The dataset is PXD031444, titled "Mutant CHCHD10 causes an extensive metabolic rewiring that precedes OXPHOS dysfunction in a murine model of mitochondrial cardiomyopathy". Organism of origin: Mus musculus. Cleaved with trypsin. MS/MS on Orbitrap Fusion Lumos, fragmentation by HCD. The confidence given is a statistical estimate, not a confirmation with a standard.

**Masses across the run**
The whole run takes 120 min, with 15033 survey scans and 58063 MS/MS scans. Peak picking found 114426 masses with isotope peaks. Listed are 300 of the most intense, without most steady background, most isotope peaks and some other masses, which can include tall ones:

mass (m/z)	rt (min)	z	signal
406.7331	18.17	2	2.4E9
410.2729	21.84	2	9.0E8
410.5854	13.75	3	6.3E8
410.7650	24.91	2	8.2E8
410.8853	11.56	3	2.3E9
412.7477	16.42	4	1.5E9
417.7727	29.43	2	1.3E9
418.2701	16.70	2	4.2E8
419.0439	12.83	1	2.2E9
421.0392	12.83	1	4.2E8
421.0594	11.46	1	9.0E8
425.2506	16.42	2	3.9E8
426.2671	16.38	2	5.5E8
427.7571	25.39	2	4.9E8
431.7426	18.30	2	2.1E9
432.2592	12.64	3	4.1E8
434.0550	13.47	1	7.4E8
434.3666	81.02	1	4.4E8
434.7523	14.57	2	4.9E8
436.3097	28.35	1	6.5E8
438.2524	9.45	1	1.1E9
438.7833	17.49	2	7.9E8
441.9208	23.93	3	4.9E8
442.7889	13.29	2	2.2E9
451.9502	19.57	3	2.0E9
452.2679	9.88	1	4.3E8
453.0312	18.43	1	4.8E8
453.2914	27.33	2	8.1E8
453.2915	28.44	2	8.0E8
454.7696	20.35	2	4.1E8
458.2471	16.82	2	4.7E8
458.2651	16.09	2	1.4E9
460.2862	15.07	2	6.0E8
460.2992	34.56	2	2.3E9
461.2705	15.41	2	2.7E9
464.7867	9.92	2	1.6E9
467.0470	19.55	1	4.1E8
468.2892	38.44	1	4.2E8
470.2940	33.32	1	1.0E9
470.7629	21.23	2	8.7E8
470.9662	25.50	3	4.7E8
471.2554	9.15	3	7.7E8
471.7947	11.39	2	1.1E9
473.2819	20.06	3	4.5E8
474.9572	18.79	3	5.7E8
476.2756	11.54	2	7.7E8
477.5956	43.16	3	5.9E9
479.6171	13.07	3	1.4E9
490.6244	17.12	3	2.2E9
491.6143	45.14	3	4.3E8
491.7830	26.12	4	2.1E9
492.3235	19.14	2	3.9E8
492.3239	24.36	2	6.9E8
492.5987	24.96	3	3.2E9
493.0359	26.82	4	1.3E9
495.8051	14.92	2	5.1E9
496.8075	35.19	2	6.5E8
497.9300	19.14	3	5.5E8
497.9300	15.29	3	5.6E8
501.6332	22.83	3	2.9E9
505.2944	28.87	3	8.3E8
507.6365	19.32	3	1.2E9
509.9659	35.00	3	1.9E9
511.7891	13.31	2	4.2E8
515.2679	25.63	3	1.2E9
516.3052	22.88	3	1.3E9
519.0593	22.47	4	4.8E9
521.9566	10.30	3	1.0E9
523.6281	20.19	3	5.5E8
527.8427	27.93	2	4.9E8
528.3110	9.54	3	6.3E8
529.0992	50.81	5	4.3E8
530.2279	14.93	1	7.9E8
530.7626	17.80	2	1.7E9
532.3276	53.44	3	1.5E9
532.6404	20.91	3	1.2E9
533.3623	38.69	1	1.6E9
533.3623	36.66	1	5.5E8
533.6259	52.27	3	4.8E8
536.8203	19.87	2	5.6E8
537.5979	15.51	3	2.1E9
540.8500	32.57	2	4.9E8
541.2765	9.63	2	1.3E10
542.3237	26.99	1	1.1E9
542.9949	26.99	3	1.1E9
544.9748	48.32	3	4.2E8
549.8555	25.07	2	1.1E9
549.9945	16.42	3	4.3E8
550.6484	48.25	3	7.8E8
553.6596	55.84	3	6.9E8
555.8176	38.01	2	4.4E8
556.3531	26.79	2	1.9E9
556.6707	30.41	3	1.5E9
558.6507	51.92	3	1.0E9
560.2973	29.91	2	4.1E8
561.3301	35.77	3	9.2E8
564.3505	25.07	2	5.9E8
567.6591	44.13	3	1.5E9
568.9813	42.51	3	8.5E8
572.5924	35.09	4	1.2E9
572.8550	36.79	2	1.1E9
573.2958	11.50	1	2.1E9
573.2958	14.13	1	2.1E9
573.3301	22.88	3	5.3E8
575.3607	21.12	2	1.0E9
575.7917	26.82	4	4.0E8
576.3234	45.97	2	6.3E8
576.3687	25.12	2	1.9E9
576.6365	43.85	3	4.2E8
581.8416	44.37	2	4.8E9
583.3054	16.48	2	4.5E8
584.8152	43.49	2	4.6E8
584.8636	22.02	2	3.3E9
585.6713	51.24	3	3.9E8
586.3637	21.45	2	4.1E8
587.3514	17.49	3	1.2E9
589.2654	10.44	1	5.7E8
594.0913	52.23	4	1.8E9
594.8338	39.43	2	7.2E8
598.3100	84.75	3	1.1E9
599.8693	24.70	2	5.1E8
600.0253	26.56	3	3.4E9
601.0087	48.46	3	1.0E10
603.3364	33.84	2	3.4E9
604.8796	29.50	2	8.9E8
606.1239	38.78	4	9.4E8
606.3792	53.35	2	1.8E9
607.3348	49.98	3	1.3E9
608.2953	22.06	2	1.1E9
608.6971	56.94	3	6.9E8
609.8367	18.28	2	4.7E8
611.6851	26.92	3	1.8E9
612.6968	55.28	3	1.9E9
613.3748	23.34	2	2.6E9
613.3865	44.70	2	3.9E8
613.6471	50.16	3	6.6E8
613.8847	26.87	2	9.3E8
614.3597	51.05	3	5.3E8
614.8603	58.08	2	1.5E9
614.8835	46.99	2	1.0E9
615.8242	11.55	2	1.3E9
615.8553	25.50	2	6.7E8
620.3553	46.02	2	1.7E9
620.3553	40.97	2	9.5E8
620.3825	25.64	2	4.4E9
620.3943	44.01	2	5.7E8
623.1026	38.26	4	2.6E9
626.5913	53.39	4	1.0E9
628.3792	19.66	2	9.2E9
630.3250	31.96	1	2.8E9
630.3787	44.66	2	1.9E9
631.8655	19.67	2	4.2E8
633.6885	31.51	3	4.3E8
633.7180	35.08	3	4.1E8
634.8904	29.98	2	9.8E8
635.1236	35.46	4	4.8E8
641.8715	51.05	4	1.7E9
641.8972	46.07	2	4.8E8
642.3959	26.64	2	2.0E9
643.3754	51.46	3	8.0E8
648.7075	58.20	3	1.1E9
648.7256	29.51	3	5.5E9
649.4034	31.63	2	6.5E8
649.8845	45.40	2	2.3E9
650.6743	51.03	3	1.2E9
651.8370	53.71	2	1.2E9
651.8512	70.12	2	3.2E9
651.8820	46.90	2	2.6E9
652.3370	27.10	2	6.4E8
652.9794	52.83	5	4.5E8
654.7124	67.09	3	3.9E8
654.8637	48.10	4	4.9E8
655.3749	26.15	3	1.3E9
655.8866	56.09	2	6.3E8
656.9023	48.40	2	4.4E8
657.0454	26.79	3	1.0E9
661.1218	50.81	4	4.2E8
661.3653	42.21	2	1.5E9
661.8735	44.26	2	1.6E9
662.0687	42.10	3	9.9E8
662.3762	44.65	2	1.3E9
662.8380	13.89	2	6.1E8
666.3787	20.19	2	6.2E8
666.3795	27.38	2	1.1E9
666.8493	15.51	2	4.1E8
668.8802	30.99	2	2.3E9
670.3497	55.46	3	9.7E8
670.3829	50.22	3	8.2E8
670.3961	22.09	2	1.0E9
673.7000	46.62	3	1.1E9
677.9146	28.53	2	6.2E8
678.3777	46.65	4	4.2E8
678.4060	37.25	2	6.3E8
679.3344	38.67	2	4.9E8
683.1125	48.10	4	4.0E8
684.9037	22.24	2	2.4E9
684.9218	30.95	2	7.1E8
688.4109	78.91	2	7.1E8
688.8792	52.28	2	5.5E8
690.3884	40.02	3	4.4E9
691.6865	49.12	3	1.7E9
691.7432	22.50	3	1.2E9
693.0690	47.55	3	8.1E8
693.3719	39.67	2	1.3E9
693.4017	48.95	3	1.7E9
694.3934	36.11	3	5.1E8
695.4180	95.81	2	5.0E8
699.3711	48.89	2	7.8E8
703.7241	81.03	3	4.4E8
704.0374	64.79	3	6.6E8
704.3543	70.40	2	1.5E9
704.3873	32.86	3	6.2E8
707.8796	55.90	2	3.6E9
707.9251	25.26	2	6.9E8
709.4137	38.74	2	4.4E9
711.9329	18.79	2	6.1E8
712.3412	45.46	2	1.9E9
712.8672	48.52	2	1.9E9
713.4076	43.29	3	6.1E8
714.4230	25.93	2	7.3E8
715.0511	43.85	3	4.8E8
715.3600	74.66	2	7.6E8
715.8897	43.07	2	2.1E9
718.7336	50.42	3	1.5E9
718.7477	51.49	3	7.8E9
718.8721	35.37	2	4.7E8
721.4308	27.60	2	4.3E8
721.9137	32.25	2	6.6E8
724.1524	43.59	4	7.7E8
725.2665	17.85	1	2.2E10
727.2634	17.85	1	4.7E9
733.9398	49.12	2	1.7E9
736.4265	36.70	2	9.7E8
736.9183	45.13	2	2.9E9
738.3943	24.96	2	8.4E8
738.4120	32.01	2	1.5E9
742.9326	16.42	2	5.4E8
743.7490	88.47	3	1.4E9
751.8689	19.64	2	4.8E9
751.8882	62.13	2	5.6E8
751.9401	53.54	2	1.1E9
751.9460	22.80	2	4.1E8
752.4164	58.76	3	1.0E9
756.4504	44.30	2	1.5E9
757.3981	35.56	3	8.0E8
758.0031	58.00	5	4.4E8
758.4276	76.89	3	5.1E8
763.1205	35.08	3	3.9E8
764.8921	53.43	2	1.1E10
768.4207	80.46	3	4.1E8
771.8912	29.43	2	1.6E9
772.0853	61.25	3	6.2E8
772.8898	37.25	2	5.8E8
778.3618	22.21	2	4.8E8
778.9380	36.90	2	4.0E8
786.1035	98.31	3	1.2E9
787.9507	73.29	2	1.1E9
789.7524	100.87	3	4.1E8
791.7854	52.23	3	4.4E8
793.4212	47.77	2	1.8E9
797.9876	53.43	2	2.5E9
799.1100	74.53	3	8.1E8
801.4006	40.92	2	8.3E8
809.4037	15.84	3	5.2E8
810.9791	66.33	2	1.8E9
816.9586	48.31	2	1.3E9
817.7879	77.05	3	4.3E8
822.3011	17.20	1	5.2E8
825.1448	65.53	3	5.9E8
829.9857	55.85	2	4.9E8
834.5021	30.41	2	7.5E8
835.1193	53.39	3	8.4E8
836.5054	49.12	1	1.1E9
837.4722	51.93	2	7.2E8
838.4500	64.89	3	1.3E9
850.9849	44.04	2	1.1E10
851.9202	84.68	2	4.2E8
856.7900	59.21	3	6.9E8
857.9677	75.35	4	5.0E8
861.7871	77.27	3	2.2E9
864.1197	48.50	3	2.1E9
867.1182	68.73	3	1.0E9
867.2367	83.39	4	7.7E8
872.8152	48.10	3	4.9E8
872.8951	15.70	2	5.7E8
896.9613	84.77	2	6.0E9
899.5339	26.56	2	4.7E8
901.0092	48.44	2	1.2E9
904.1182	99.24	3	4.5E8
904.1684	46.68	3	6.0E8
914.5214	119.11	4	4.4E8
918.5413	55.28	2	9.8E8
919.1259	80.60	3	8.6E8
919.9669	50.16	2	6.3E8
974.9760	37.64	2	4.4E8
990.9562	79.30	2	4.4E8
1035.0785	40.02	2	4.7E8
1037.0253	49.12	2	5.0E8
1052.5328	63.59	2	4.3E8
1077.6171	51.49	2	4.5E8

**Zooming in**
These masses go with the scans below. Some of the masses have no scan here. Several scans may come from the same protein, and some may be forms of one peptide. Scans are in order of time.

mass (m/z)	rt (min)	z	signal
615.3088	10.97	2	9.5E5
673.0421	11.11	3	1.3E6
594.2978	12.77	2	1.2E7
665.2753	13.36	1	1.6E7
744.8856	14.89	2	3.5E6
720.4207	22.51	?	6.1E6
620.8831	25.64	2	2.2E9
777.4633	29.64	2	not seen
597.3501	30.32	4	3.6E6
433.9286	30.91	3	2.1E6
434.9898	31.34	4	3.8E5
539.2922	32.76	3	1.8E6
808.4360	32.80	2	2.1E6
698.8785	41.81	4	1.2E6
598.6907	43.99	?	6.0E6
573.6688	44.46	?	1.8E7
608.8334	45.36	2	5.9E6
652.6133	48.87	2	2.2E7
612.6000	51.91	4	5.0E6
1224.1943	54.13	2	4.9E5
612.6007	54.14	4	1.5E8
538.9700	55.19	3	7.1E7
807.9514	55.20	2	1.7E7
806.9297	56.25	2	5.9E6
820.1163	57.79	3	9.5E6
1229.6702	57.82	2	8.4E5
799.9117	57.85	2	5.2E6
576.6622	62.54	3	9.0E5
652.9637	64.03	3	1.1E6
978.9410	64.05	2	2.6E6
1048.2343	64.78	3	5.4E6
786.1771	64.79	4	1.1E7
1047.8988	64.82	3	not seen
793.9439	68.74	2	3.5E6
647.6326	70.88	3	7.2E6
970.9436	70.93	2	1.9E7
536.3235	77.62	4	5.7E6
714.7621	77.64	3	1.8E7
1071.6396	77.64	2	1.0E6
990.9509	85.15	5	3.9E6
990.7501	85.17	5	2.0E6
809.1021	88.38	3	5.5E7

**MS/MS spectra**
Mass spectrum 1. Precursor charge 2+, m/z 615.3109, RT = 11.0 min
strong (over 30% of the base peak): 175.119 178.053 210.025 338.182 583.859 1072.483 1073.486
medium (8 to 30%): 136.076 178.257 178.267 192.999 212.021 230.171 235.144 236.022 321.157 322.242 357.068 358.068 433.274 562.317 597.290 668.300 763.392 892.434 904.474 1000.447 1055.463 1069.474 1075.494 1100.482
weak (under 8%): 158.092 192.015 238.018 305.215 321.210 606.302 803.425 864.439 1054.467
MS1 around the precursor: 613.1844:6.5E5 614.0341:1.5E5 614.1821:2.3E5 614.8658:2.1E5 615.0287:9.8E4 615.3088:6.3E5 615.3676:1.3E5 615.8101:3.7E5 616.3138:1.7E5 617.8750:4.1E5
Candidates, best first:
  (tmtpro)-QESNEYR, 99%
What each peak is: y1 175.119 | y2 338.182 | b5 892.434 | Y immonium 136.076 | b4 763.392 | y5 668.300 | b2 562.317 | b1 433.274 | y2-NH3 321.157 | a5 864.439 | precursor-H2O++ 606.302 | cleaved tag 305.215 | y1-NH3 158.092

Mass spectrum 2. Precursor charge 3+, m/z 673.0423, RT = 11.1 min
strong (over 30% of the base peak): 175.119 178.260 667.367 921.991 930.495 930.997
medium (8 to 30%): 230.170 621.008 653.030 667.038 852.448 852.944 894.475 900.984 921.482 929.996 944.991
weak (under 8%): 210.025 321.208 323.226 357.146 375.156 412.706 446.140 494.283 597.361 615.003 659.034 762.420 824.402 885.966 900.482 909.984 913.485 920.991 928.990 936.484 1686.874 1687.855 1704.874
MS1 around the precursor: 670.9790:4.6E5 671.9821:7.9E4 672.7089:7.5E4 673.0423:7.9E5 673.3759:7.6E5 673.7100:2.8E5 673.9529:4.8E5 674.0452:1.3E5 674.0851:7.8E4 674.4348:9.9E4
Candidates, best first:
  (tmtpro)-QAK(tmtpro)QESNEYRR, 90%
What each peak is: y1 175.119 | precursor-NH3+++ 667.367 | precursor-H2O+++ 667.038 | b8++ 762.420 | b5++ 597.361 | y3 494.283 | y6 824.402 | y6++ 412.706 | b10-NH3++ 913.485

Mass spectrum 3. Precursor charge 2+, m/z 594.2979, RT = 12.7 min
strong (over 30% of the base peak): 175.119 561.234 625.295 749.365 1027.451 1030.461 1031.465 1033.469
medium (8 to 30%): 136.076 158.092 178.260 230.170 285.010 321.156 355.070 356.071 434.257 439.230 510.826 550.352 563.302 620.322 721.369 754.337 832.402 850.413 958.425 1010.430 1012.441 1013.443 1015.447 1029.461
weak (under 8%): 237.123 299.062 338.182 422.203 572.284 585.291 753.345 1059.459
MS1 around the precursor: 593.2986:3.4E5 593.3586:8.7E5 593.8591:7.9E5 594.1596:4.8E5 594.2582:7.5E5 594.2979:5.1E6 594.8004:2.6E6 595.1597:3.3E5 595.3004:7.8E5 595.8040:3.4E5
Candidates, best first:
  (tmtpro)-EEGETYR, 99%
What each peak is: y1 175.119 | y5 625.295 | b4 749.365 | y3 439.230 | y6 754.337 | b5 850.413 | Y immonium 136.076 | y2-NH3 321.156 | b1 434.257 | b3 620.322 | y1-NH3 158.092 | b5-H2O 832.402 | a4 721.369 | b2 563.302 | y2 338.182 | y3-NH3 422.203 | precursor-H2O++ 585.291

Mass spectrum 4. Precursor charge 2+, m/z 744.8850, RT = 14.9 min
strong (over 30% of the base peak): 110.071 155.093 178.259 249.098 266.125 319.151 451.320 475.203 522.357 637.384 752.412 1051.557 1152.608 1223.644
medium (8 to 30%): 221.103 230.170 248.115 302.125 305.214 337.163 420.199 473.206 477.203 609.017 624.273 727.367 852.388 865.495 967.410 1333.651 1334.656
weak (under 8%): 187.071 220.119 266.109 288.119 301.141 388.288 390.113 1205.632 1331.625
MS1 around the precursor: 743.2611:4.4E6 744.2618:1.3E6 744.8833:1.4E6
Candidates, best first:
  HQATGELDDAK(tmtpro), 99%
What each peak is: b2 266.125 | H immonium 110.071 | y2 522.357 | b2-NH3 249.098 | y9 1223.644 | y1 451.320 | y3 637.384 | y4 752.412 | b3-H2O 319.151 | y8 1152.608 | b9-H2O++ 475.203 | y7 1051.557 | y5 865.495 | b3 337.163 | b6 624.273 | b9 967.410 | b4-H2O 420.199 | b8 852.388 | cleaved tag 305.214 | int TGE 288.119 | y9-H2O 1205.632 | int GE 187.071

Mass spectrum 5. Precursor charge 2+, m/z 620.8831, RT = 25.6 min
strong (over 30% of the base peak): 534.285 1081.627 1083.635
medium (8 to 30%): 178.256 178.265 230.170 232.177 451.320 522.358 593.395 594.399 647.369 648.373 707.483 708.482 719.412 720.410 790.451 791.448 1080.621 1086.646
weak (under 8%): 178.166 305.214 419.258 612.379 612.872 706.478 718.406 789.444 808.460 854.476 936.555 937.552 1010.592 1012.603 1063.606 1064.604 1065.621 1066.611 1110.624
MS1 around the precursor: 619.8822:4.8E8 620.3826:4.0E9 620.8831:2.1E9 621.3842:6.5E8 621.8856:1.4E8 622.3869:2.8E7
Candidates, best first:
  (tmtpro)-AGQSAAK(tmtpro), 30%
  something unlisted, 70%
What each peak is: y1 451.320 | y5-NH3 791.448 | b5 719.412 | b4 648.373 | y2 522.358 | y3 593.395 | b6 790.451 | precursor-NH3++ 612.379

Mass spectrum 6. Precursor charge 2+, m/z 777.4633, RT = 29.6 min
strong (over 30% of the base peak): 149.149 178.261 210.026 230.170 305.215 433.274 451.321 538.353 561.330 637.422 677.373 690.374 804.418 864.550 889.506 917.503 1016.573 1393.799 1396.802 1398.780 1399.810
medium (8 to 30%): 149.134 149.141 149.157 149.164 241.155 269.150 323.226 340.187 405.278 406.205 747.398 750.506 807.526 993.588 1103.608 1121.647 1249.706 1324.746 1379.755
Candidates, best first:
  (tmtpro)-QQEGGIVSK(tmtpro), 99%
What each peak is: b1 433.274 | y2 538.353 | b6 917.503 | b7 1016.573 | b5 804.418 | y3 637.422 | cleaved tag 305.215 | b3 690.374 | y1 451.321 | y6 864.550 | a6 889.506 | b2 561.330 | y7 993.588 | b8 1103.608 | y8 1121.647 | a1 405.278 | b4 747.398 | y5 807.526 | y4 750.506

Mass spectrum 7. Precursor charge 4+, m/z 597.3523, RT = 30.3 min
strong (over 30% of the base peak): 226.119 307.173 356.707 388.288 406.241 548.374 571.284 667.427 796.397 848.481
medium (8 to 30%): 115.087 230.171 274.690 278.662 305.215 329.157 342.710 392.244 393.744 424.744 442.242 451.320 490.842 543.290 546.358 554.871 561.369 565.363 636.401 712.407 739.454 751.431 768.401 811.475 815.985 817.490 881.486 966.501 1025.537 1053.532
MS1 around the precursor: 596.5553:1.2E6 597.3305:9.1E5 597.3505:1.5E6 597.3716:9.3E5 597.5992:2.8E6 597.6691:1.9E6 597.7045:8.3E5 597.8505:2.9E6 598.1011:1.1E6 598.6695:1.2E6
Candidates, best first:
  RGDLEPQLGSPQQK(tmtpro)PK(tmtpro), 90%
What each peak is: y2 548.374 | b5 571.284 | b7 796.397 | y6++ 667.427 | int PQ 226.119 | y1 451.320 | y3++ 490.842 | cleaved tag 305.215 | b10 1053.532 | y8++ 739.454 | y4++ 554.871 | a10 1025.537 | a7 768.401 | b9 966.501 | b3 329.157 | a5 543.290 | b4 442.242 | y2++ 274.690 | int QK(tmtpro) 561.369 | y4-NH3++ 546.358

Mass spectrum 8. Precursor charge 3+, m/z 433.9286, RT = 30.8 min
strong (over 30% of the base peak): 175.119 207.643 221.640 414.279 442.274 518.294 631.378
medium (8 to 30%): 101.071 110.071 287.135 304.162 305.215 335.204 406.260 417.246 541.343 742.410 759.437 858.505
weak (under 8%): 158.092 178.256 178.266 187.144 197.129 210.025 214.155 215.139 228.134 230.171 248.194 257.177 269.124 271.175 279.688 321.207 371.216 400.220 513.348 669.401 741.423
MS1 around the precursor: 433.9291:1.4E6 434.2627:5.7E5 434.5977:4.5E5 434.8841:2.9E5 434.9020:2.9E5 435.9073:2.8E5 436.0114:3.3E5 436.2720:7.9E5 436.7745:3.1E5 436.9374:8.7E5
Candidates, best first:
  (tmtpro)-HVQITIER, 99%
What each peak is: b1 442.274 | y4 518.294 | b1++ 221.640 | a1 414.279 | y5 631.378 | y1 175.119 | y6 759.437 | b2 541.343 | cleaved tag 305.215 | y6-NH3 742.410 | b3++ 335.204 | H immonium 110.071 | Q immonium 101.071 | y2-NH3 287.135 | y7 858.505 | y3 417.246 | y2 304.162 | int IT-CO 187.144 | a2 513.348 | int IT 215.139 | int VQ 228.134 | int IT-H2O 197.129 | y6-H2O++ 371.216 | b2++ 271.175 | y3-NH3 400.220 | y6-H2O 741.423 | y1-NH3 158.092 | b3 669.401

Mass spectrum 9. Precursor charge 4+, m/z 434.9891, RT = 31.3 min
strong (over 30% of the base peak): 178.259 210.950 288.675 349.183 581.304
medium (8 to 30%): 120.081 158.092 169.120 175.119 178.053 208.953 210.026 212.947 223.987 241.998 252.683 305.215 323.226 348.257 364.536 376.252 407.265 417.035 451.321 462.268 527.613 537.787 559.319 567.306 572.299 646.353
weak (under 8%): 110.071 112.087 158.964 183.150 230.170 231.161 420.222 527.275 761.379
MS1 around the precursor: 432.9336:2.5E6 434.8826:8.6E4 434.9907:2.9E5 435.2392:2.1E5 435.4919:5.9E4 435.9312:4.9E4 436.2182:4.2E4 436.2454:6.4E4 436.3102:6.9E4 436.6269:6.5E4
Candidates, best first:
  (tmtpro)-RDPFRDSPLSSR, 99%
What each peak is: y10++ 581.304 | b2++ 288.675 | y3 349.183 | y1 175.119 | y5 559.319 | b6-NH3++ 537.787 | b6+++ 364.536 | cleaved tag 305.215 | y6 646.353 | y4 462.268 | y1-NH3 158.092 | y10-H2O++ 572.299 | F immonium 120.081 | R-NH3 immonium 112.087 | y7 761.379 | b1++ 231.161

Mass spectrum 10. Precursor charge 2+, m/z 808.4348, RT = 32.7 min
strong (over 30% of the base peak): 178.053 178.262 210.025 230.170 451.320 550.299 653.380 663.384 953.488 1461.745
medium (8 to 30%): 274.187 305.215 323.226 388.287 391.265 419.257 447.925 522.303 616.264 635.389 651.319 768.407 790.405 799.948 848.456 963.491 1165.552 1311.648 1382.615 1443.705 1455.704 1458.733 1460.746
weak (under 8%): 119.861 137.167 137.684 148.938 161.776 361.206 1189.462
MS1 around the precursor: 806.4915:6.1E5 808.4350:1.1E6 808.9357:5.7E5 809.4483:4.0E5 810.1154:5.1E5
Candidates, best first:
  (tmtpro)-NMIGQDSDK(tmtpro), 99%
What each peak is: b2 550.299 | y6 953.488 | y1 451.320 | y3 653.380 | b3 663.384 | b1 419.257 | b6 963.491 | cleaved tag 305.215 | b8 1165.552 | a2 522.303 | y4 768.407 | b5 848.456 | a3 635.389 | a1 391.265

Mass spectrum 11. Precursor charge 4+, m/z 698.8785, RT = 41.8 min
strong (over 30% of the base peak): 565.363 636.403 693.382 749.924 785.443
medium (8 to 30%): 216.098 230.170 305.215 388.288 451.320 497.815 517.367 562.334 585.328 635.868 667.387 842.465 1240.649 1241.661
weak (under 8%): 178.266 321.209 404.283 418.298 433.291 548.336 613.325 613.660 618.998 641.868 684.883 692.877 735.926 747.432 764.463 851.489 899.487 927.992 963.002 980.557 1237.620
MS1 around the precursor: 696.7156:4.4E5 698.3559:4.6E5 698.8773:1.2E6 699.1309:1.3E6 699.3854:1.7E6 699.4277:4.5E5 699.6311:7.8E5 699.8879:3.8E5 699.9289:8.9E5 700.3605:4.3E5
Candidates, best first:
  (tmtpro)-K(tmtpro)QEEFDIANNGSSQANK(tmtpro), 99%
What each peak is: b6++ 693.382 | y2 565.363 | b8++ 785.443 | b7++ 749.924 | y3 636.403 | y1 451.320 | b4++ 562.334 | b9++ 842.465 | cleaved tag 305.215 | b5++ 635.868 | int SQ 216.098 | b3++ 497.815 | y5 851.489 | y2-NH3 548.336 | y4-NH3 747.432 | y4 764.463 | b2++ 433.291 | b12-NH3++ 963.002 | b11++ 927.992 | b10++ 899.487

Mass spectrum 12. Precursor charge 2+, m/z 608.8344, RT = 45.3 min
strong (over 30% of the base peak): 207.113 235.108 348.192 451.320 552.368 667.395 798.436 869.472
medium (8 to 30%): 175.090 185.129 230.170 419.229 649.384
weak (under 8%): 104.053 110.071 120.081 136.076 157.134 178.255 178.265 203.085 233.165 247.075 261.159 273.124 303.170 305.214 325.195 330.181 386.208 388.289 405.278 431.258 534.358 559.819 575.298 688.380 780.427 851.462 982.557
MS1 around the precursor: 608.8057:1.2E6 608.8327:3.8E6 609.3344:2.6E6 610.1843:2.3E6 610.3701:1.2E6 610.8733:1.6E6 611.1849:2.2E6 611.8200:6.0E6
Candidates, best first:
  SFIAMDTK(tmtpro), 99%
What each peak is: b2 235.108 | a2 207.113 | y3 667.395 | y2 552.368 | y5 869.472 | b3 348.192 | y4 798.436 | y1 451.320 | b4 419.229 | y3-H2O 649.384 | int IA 185.129 | int AM-CO 175.090 | cleaved tag 305.214 | int IA-CO 157.134 | F immonium 120.081 | y4-H2O 780.427 | b3-H2O 330.181 | y5-H2O 851.462 | int AM 203.085 | y6 982.557 | M immonium 104.053 | int FI-CO 233.165 | y2-H2O 534.358 | int FI 261.159 | int MD 247.075

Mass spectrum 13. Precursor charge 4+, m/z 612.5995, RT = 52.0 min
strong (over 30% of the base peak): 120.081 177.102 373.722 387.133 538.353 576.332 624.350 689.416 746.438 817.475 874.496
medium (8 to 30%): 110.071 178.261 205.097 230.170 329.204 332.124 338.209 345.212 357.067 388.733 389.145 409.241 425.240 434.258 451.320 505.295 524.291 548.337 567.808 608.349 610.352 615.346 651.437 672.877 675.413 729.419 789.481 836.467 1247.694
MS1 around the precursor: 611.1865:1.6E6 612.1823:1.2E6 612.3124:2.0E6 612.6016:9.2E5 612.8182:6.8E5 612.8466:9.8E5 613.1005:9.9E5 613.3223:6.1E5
Candidates, best first:
  (tmtpro)-RETNLESLPLVDTHSK(tmtpro), 98%
What each peak is: y2 538.353 | b8++ 624.350 | y1 451.320 | b7++ 567.808 | H immonium 110.071 | b12++ 836.467 | b10++ 729.419 | y3++ 338.209 | precursor-NH3++++ 608.349 | b8 1247.694 | y4++ 388.733 | b9++ 672.877 | b8-H2O++ 615.346 | b6++ 524.291 | y3 675.413 | int PLVD 425.240 | y3-H2O++ 329.204

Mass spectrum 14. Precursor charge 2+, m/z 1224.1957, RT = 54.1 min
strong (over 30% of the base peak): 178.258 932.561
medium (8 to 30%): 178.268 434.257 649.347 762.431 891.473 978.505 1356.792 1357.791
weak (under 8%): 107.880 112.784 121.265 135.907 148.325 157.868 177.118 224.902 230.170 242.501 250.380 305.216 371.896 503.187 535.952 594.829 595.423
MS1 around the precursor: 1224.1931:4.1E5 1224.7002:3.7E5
Candidates, best first:
  (tmtpro)-ETNLESLPLVDTHSK(tmtpro)R, 90%
What each peak is: y5 932.561 | b4 762.431 | b3 649.347 | y9 M+1 1357.791 | b1 434.257 | b5 891.473 | b6 978.505 | y9 1356.792 | cleaved tag 305.216

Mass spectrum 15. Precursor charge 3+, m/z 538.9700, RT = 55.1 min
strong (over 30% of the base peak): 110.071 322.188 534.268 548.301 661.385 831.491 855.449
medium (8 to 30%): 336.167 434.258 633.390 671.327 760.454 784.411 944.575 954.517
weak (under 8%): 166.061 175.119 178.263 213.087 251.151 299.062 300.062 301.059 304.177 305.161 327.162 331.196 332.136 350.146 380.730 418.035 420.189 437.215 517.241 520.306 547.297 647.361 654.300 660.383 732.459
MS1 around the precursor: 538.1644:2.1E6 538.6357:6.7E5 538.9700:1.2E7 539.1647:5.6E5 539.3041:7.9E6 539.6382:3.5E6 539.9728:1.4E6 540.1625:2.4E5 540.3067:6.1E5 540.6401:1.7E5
Candidates, best first:
  (tmtpro)-ENLVAIHPDFR, 99%
What each peak is: y2 322.188 | b3 661.385 | b2 548.301 | y4 534.268 | b5 831.491 | H immonium 110.071 | y7 855.449 | y5 671.327 | b4 760.454 | y6 784.411 | b6 944.575 | a3 633.390 | y5++ 336.167 | b1 434.258 | y8 954.517 | y1 175.119 | y4-NH3 517.241 | y2-NH3 305.161 | y3 437.215 | int IH 251.151 | y3-NH3 420.189 | a2 520.306 | b9++ 647.361 | a4 732.459 | int HPD 350.146 | y2-H2O 304.177 | y5-H2O++ 327.162 | int PD 213.087 | y5-NH3 654.300

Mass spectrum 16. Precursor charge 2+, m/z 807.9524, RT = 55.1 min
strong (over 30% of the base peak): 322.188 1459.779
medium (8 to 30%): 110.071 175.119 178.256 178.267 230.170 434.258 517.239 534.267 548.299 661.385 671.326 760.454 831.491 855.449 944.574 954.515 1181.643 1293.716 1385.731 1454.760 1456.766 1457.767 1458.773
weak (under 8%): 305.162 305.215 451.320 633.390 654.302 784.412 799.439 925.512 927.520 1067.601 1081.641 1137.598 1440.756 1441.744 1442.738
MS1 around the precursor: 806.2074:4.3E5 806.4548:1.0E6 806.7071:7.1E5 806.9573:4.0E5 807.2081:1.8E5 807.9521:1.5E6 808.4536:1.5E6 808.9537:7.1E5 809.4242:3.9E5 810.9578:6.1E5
Same neutral mass as scan 15, in a different charge state and at about the same time. Recurring here: that scan's b6, y1, y2, y4, y5, y6, y7 and y8.
Candidates, best first:
  (tmtpro)-ENLVAIHPDFR, 99%
What each peak is: y2 322.188 | b5 831.491 | b6 944.574 | b4 760.454 | y10 1181.643 | y4 534.267 | b1 434.258 | b3 661.385 | y1 175.119 | b2 548.299 | y7 855.449 | y8 954.515 | y5 671.326 | b9 1293.716 | H immonium 110.071 | y4-NH3 517.239 | y2-NH3 305.162 | a3 633.390 | precursor-NH3++ 799.439 | y9 1067.601 | cleaved tag 305.215 | y6 784.412 | y5-NH3 654.302 | b7 1081.641

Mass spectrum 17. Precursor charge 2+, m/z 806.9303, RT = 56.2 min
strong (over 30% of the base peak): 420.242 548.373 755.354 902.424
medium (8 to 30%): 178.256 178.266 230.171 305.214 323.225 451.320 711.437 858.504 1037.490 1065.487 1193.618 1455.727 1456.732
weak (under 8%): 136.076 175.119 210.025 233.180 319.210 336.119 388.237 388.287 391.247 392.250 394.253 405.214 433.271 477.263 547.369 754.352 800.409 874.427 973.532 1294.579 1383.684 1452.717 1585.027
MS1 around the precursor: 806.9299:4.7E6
Candidates, best first:
  (tmtpro)-N(deam)GYDFYPK(tmtpro), 99%
What each peak is: y2 548.373 | b1 420.242 | b4 755.354 | b5 902.424 | b6 1065.487 | y1 451.320 | a6 1037.490 | y3 711.437 | cleaved tag 305.214 | y4 858.504 | y7 1193.618 | a5 874.427 | a1 392.250 | int GYD 336.119 | b2 477.263 | Y immonium 136.076 | y5 973.532

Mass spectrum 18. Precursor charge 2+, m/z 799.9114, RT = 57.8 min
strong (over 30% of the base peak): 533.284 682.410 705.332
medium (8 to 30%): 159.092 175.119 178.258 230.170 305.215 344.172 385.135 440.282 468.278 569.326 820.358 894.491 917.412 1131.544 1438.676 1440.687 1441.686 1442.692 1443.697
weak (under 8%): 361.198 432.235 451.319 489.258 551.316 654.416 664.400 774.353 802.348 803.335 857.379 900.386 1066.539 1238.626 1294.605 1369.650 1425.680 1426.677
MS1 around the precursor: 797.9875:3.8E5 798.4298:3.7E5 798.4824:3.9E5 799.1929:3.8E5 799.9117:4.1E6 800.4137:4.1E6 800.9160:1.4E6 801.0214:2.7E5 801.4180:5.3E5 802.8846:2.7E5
Candidates, best first:
  (tmtpro)-YTLPN(deam)GDTAWR, 99%
What each peak is: y6 705.332 | y4 533.284 | b3 682.410 | y8 917.412 | b2 569.326 | y1 175.119 | b1 468.278 | a1 440.282 | y10 1131.544 | y2-NH3 344.172 | y7 820.358 | b5 894.491 | W immonium 159.092 | cleaved tag 305.215 | int PN(deam)GD 385.135 | b7 1066.539 | a3 654.416 | b3-H2O 664.400 | y7-H2O 802.348 | y8-NH3 900.386 | y3 432.235 | y7-NH3 803.335 | b2-H2O 551.316 | y2 361.198 | b9 1238.626

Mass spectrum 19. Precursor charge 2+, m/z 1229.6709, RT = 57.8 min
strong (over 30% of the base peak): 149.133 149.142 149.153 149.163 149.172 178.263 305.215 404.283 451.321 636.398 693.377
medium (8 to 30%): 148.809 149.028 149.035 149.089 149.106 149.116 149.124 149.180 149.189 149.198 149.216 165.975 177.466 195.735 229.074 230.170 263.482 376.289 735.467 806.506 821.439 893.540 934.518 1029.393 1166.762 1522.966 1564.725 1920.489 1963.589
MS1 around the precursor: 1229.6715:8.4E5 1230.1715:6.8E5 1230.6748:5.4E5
Candidates, best first:
  (tmtpro)-VSSDQLSSENLTSAVGQK(tmtpro), 99%
What each peak is: y3 636.398 | b1 404.283 | y1 451.321 | b4 693.377 | cleaved tag 305.215 | b6 934.518 | y4 735.467 | a1 376.289 | y5 806.506 | b5 821.439 | y6 893.540

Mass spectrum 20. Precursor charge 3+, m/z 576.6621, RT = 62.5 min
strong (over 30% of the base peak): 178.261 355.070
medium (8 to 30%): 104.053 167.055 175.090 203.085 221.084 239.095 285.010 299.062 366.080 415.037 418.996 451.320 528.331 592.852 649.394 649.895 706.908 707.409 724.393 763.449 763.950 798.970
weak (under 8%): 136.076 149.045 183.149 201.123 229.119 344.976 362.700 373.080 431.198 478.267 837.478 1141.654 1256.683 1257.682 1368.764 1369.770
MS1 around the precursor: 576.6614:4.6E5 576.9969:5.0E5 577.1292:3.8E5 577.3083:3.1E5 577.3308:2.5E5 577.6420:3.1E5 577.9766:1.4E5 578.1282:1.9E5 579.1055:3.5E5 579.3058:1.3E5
Candidates, best first:
  MALDIEIATYRK(tmtpro), 99%
What each peak is: a2 175.090 | y9++ M+1 707.409 | b2 203.085 | y9++ 706.908 | y8++ M+1 649.895 | y10++ M+1 763.950 | M immonium 104.053 | y8++ 649.394 | y7++ 592.852 | y10++ 763.449 | y1 451.320 | y6++ 528.331 | y11++ 798.970 | Y immonium 136.076 | b4 431.198

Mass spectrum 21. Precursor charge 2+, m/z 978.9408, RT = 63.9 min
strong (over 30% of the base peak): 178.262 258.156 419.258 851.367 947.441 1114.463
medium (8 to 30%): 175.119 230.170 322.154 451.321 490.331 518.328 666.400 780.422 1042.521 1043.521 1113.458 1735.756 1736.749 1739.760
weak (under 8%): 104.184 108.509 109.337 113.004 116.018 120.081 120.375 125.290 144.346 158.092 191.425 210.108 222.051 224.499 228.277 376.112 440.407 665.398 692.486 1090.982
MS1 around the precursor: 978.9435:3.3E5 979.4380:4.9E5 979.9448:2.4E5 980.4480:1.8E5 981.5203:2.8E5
Candidates, best first:
  (tmtpro)-NVFDFDSYNNDM(ox)R, 99%
What each peak is: y2-CH4SO 258.156 | y7-CH4SO 851.367 | b1 419.258 | b4 780.422 | y9-CH4SO 1113.458 | a2 490.331 | y1 175.119 | b6 1042.521 | y2 322.154 | b2 518.328 | y1-NH3 158.092 | b3 665.398 | F immonium 120.081

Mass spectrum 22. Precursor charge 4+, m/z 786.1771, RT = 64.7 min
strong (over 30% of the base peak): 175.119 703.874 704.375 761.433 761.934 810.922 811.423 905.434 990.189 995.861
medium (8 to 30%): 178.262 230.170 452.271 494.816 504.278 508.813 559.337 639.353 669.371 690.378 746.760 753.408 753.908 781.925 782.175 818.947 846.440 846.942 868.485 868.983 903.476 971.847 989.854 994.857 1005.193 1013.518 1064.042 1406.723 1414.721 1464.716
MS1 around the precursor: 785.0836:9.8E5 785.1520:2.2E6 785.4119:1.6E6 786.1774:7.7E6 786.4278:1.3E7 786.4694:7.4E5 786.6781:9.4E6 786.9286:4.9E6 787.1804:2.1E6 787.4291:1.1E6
Candidates, best first:
  (tmtpro)-RQVQSLTC(cam)EVDALK(tmtpro)GTNESLER, 99%
What each peak is: b11++ M+1 811.423 | y8 905.434 | b11++ 810.922 | y11++ M+1 761.934 | b9++ M+1 704.375 | y1 175.119 | y11++ 761.433 | b21+++ M+1 990.189 | b9++ 703.874 | b12++ M+1 846.942 | precursor-NH3++++ M+1 782.175 | y4 504.278 | precursor-NH3++++ 781.925 | b12++ 846.440 | b10++ M+1 753.908 | y13++ M+1 868.983 | y12++ 818.947 | b7++ 559.337 | b6++ 508.813 | b21+++ 989.854 | y13++ 868.485 | y9++ 669.371 | b10++ 753.408 | b5++ 452.271 | b8++ 639.353

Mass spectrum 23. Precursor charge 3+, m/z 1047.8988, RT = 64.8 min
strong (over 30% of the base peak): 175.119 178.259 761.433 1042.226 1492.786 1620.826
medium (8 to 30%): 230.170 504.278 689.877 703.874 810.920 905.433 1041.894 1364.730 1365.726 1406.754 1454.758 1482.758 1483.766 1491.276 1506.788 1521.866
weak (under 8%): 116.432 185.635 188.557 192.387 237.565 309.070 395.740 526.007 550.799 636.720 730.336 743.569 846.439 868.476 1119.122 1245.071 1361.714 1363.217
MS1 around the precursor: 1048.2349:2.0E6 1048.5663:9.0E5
The same neutral mass as scan 22, in a different charge state and at about the same time. Shared peaks include that scan's b9++, b11++, b12++, y1, y4, y8, y11++ and y13++.
Candidates, best first:
  (tmtpro)-RQVQSLTC(cam)EVDALK(tmtpro)GTNESLER, 90%
What each peak is: y11++ 761.433 | precursor-NH3+++ 1042.226 | y1 175.119 | b11 1620.826 | b11++ 810.920 | y4 504.278 | y8 905.433 | b9++ 703.874 | precursor-H2O+++ 1041.894 | y11 1521.866 | b9 1406.754 | b12++ 846.439 | b19++ 1363.217 | y13++ 868.476 | b14++ 1119.122 | y6-NH3 730.336

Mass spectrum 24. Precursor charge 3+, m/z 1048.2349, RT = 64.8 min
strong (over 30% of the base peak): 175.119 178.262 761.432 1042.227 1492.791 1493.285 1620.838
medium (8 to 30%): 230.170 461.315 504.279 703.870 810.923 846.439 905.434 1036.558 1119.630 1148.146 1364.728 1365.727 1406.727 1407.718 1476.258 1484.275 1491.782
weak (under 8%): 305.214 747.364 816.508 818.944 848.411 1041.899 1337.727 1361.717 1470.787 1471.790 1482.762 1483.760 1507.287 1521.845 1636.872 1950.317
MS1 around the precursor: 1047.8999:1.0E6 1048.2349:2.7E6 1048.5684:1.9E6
Candidates, best first:
  (tmtpro)-RQVQSLTC(cam)EVDALK(tmtpro)GTNESLER selected as M+1, 99%
What each peak is: precursor-NH3+++ 1042.227 | b11 1620.838 | y11++ 761.432 | y1 175.119 | y8 905.434 | y4 504.279 | b11++ 810.923 | b21++ 1484.275 | b1 461.315 | b9++ 703.870 | b12++ 846.439 | b9 M+1 1407.718 | b9 1406.727 | y7 848.411 | b4 816.508 | y12 1636.872 | cleaved tag 305.214 | y9 1337.727 | y11 1521.845 | y12++ 818.944 | precursor-H2O+++ 1041.899 | y6 747.364

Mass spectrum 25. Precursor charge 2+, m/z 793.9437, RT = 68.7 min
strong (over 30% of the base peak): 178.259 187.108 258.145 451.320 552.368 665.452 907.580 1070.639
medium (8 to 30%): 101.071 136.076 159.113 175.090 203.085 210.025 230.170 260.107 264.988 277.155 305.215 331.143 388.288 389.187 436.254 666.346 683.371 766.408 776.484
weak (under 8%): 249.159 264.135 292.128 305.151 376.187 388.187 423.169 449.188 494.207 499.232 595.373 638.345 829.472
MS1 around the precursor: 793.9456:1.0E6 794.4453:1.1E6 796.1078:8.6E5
Candidates, best first:
  SVAMQYLELTK(tmtpro), 99%
What each peak is: y2 552.368 | y1 451.320 | b3 258.145 | y3 665.452 | y5 907.580 | b2 187.108 | y6 1070.639 | int MQ 260.107 | int AMQ 331.143 | cleaved tag 305.215 | a2 159.113 | y4-H2O 776.484 | int AM 203.085 | int YL 277.155 | int AM-CO 175.090 | Y immonium 136.076 | b4 389.187 | Q immonium 101.071 | int QY 292.128 | int YL-CO 249.159 | b5-H2O 499.232 | int MQY 423.169 | int AMQY 494.207 | int QY-CO 264.135

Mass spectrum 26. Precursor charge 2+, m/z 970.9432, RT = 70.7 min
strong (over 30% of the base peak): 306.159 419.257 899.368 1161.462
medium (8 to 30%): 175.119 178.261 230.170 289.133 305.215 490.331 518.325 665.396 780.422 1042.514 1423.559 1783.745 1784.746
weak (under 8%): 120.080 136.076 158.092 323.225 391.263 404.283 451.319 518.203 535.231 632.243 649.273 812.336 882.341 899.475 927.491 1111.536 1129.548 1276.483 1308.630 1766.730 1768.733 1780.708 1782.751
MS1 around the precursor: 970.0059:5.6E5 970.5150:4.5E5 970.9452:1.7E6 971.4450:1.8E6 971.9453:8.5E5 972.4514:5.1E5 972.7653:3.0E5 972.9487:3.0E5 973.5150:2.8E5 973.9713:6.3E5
Against scan 21, the neutral mass is about 16.00 Da lighter. Recurring here: that scan's b1, b2, b3, b4, b6 and y1. Shifted by that mass: scan 21's y2 to 306.159.
Candidates, best first:
  (tmtpro)-NVFDFDSYNNDMR, 99%
What each peak is: y2 306.159 | y7 899.368 | y9 1161.462 | b1 419.257 | b4 780.422 | y1 175.119 | b2 518.325 | b6 1042.514 | cleaved tag 305.215 | a2 490.331 | y2-NH3 289.133 | y11 1423.559 | b3 665.396 | y1-NH3 158.092 | y5-NH3 632.243 | y10 1276.483 | y4-NH3 518.203 | b7 1129.548 | F immonium 120.080 | Y immonium 136.076 | a1 391.263 | y7-NH3 882.341 | y6 812.336 | y5 649.273 | y4 535.231 | b5 927.491 | b7-H2O 1111.536

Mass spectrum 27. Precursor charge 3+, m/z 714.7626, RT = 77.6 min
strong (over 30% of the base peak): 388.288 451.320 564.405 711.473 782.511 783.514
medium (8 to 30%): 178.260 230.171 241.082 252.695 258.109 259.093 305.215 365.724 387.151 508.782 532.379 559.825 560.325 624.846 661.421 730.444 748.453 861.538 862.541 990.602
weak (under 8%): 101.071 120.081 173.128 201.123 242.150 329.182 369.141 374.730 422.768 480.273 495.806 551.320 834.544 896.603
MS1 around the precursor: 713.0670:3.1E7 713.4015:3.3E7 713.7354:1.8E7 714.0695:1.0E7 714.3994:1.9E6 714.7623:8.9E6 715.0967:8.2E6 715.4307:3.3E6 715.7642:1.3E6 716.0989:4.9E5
Candidates, best first:
  K(tmtpro)VESLQEEIAFLK(tmtpro), 95%
What each peak is: y1 451.320 | y2 564.405 | y3 711.473 | y4 782.511 | b2 532.379 | cleaved tag 305.215 | b3 661.421 | int QE 258.109 | b4 748.453 | b5 861.538 | int QEE 387.151 | b4-H2O++ 365.724 | int EE-H2O 241.082 | int EE 259.093 | b4-H2O 730.444 | b7++ 559.825 | int LQ 242.150 | Q immonium 101.071 | int SL-CO 173.128 | b4++ 374.730 | int SLQ 329.182 | int QEE-H2O 369.141 | F immonium 120.081 | int SL 201.123

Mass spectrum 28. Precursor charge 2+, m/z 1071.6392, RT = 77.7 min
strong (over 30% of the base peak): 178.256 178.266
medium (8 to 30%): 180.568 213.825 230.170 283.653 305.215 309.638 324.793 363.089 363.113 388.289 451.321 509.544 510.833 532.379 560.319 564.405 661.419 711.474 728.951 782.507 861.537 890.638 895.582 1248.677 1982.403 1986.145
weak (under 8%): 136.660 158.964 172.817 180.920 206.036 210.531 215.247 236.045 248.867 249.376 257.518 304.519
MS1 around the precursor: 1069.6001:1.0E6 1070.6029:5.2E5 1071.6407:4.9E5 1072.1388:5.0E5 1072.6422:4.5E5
The same neutral mass as scan 27, at another charge and at about the same time. The peaks in common include scan 27's b2, b3, b5, y1, y2, y3 and y4.
Candidates, best first:
  K(tmtpro)VESLQEEIAFLK(tmtpro), 80%
  (tmtpro)-KVESLQEEIAFLK(tmtpro), 15%
What each peak is under the best match: y1 451.321 | cleaved tag 305.215 | y3 711.474 | y2 564.405 | y4 782.507 | b3 661.419 | b5 861.537 | b2 532.379

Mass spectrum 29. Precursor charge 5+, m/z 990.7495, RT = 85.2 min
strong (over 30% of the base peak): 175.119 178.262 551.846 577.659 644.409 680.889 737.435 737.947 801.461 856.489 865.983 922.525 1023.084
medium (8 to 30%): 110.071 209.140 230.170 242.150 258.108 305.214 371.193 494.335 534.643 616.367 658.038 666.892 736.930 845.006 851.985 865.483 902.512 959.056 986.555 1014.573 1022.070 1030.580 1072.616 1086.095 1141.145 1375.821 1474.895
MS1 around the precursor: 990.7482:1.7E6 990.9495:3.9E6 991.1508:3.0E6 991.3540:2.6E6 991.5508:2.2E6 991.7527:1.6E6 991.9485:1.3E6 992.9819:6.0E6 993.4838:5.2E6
Candidates, best first:
  (tmtpro)-K(tmtpro)LHDEEIQELQAQIQEQHVQIDVDVSK(tmtpro)PDLTAALR, 99%
What each peak is: b9++ 865.983 | b6++ 680.889 | y8 856.489 | y6 644.409 | b8++ 801.461 | b7++ 737.435 | b10++ 922.525 | y11++ 737.947 | b4++ 551.846 | b9+++ 577.659 | y16++ 1023.084 | y1 175.119 | b11++ 986.555 | b13++ 1086.095 | b12++ 1022.070 | y17++ 1072.616 | H immonium 110.071 | y18++ 1141.145 | y13++ 845.006 | b11+++ 658.038 | y14++ 902.512 | y16-NH3++ 1014.573 | int EIQ 371.193 | b3++ 494.335 | b8+++ 534.643 | b5++ 616.367 | int IQ 242.150 | y11 1474.895 | y10 1375.821 | y15++ 959.056 | cleaved tag 305.214 | int QE 258.108

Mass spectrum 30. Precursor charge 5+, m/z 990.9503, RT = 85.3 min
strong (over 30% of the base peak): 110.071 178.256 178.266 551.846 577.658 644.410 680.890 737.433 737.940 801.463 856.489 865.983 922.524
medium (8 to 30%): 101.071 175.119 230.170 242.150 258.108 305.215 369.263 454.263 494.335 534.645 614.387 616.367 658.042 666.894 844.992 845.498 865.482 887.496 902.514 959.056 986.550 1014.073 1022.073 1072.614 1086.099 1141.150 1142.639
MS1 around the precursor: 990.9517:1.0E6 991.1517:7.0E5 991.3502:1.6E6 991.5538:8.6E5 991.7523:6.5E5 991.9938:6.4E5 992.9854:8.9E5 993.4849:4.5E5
Candidates, best first:
  (tmtpro)-K(tmtpro)LHDEEIQELQAQIQEQHVQIDVDVSK(tmtpro)PDLTAALR selected as M+1, 90%
What each peak is: b9++ 865.983 | b6++ 680.890 | y8 856.489 | y6 644.410 | y11++ 737.940 | b4++ 551.846 | b8++ 801.463 | b9+++ 577.658 | b7++ 737.433 | b10++ 922.524 | H immonium 110.071 | y13++ M+1 845.498 | y17++ 1072.614 | y1 175.119 | b11++ 986.550 | b13++ 1086.099 | y14++ 902.514 | b8+++ 534.645 | b3++ 494.335 | y13++ 844.992 | b11+++ 658.042 | b12++ 1022.073 | b5++ 616.367 | int IQ 242.150 | b14++ 1142.639 | Q immonium 101.071 | cleaved tag 305.215 | b1++ 369.263 | y18++ 1141.150 | b6+++ 454.263 | y15++ 959.056 | y16-H2O++ 1014.073 | int QE 258.108

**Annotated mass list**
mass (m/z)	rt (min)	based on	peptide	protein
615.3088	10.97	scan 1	(tmtpro)-QESNEYR	Vim
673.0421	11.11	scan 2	(tmtpro)-QAK(tmtpro)QESNEYRR	Vim
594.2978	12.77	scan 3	(tmtpro)-EEGETYR	Vwa8
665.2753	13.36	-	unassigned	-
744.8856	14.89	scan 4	HQATGELDDAK(tmtpro)	Vwa8
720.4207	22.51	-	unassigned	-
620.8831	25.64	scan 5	(tmtpro)-AGQSAAK(tmtpro) (only a guess)	Tpp2, if the peptide is right
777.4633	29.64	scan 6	(tmtpro)-QQEGGIVSK(tmtpro)	Hspb8
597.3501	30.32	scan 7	RGDLEPQLGSPQQK(tmtpro)PK(tmtpro)	Vwa8
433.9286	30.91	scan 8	(tmtpro)-HVQITIER	Vwa8
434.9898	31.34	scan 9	(tmtpro)-RDPFRDSPLSSR	Hspb8
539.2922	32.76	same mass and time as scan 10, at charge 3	(tmtpro)-NMIGQDSDK(tmtpro)	Vwa8
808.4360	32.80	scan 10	(tmtpro)-NMIGQDSDK(tmtpro)	Vwa8
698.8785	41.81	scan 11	(tmtpro)-K(tmtpro)QEEFDIANNGSSQANK(tmtpro)	Tpp2
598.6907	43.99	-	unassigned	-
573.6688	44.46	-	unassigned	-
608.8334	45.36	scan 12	SFIAMDTK(tmtpro)	Vwa8
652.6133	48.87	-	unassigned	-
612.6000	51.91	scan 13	(tmtpro)-RETNLESLPLVDTHSK(tmtpro)	Vim
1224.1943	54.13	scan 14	(tmtpro)-ETNLESLPLVDTHSK(tmtpro)R	Vim
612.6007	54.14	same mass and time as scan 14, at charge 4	(tmtpro)-ETNLESLPLVDTHSK(tmtpro)R	Vim
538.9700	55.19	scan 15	(tmtpro)-ENLVAIHPDFR	Vwa8
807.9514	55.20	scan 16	(tmtpro)-ENLVAIHPDFR	Vwa8
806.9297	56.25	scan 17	(tmtpro)-N(deam)GYDFYPK(tmtpro)	Tpp2
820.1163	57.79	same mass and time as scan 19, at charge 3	(tmtpro)-VSSDQLSSENLTSAVGQK(tmtpro)	Vwa8
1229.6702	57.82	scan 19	(tmtpro)-VSSDQLSSENLTSAVGQK(tmtpro)	Vwa8
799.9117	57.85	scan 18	(tmtpro)-YTLPN(deam)GDTAWR	Vwa8
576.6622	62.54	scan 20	MALDIEIATYRK(tmtpro)	Vim (or a close relative)
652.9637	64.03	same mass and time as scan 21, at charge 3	(tmtpro)-NVFDFDSYNNDM(ox)R	Vwa8
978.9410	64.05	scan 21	(tmtpro)-NVFDFDSYNNDM(ox)R	Vwa8
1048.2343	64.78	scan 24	(tmtpro)-RQVQSLTC(cam)EVDALK(tmtpro)GTNESLER selected as M+1	Vim
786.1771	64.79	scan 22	(tmtpro)-RQVQSLTC(cam)EVDALK(tmtpro)GTNESLER	Vim
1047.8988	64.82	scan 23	(tmtpro)-RQVQSLTC(cam)EVDALK(tmtpro)GTNESLER	Vim
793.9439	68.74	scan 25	SVAMQYLELTK(tmtpro)	Vwa8
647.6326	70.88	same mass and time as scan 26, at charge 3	(tmtpro)-NVFDFDSYNNDMR	Vwa8
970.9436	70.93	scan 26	(tmtpro)-NVFDFDSYNNDMR	Vwa8
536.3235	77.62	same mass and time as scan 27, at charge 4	K(tmtpro)VESLQEEIAFLK(tmtpro)	Vim
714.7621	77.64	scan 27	K(tmtpro)VESLQEEIAFLK(tmtpro)	Vim
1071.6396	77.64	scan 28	K(tmtpro)VESLQEEIAFLK(tmtpro) (site uncertain)	Vim
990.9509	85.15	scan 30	(tmtpro)-K(tmtpro)LHDEEIQELQAQIQEQHVQIDVDVSK(tmtpro)PDLTAALR selected as M+1	Vim
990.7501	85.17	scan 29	(tmtpro)-K(tmtpro)LHDEEIQELQAQIQEQHVQIDVDVSK(tmtpro)PDLTAALR	Vim
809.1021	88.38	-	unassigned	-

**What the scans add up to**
- Scans 1, 2, 13, 14, 20, 22, 23, 24, 27, 28, 29 and 30: 8 peptides of Vimentin (Vim, P20152). These scans cover residues 223-270, 311-342, 391-402 and 424-440 of its 466 residues. 1 of the peptides could also come from a close relative.
- Scans 3, 4, 7, 8, 10, 12, 15, 16, 18, 19, 21, 25 and 26: 11 peptides of von Willebrand factor A domain-containing protein 8 (Vwa8, Q8CC88). These scans cover residues 117-127, 486-496, 887-897, 1000-1012, 1222-1228, 1334-1351, 1526-1542, 1673-1683, 1698-1713 and 1880-1887 of its 1905 residues.
- Scans 6 and 9: 2 peptides of Heat shock protein beta-8 (Hspb8, Q9JK92). These scans cover residues 18-29 and 129-137 of its 196 residues.
- Scans 11 and 17: 2 peptides of Tripeptidyl-peptidase 2 (Tpp2, Q64514). These scans cover residues 116-123 and 152-168 of its 1262 residues. Scan 5 may belong here too.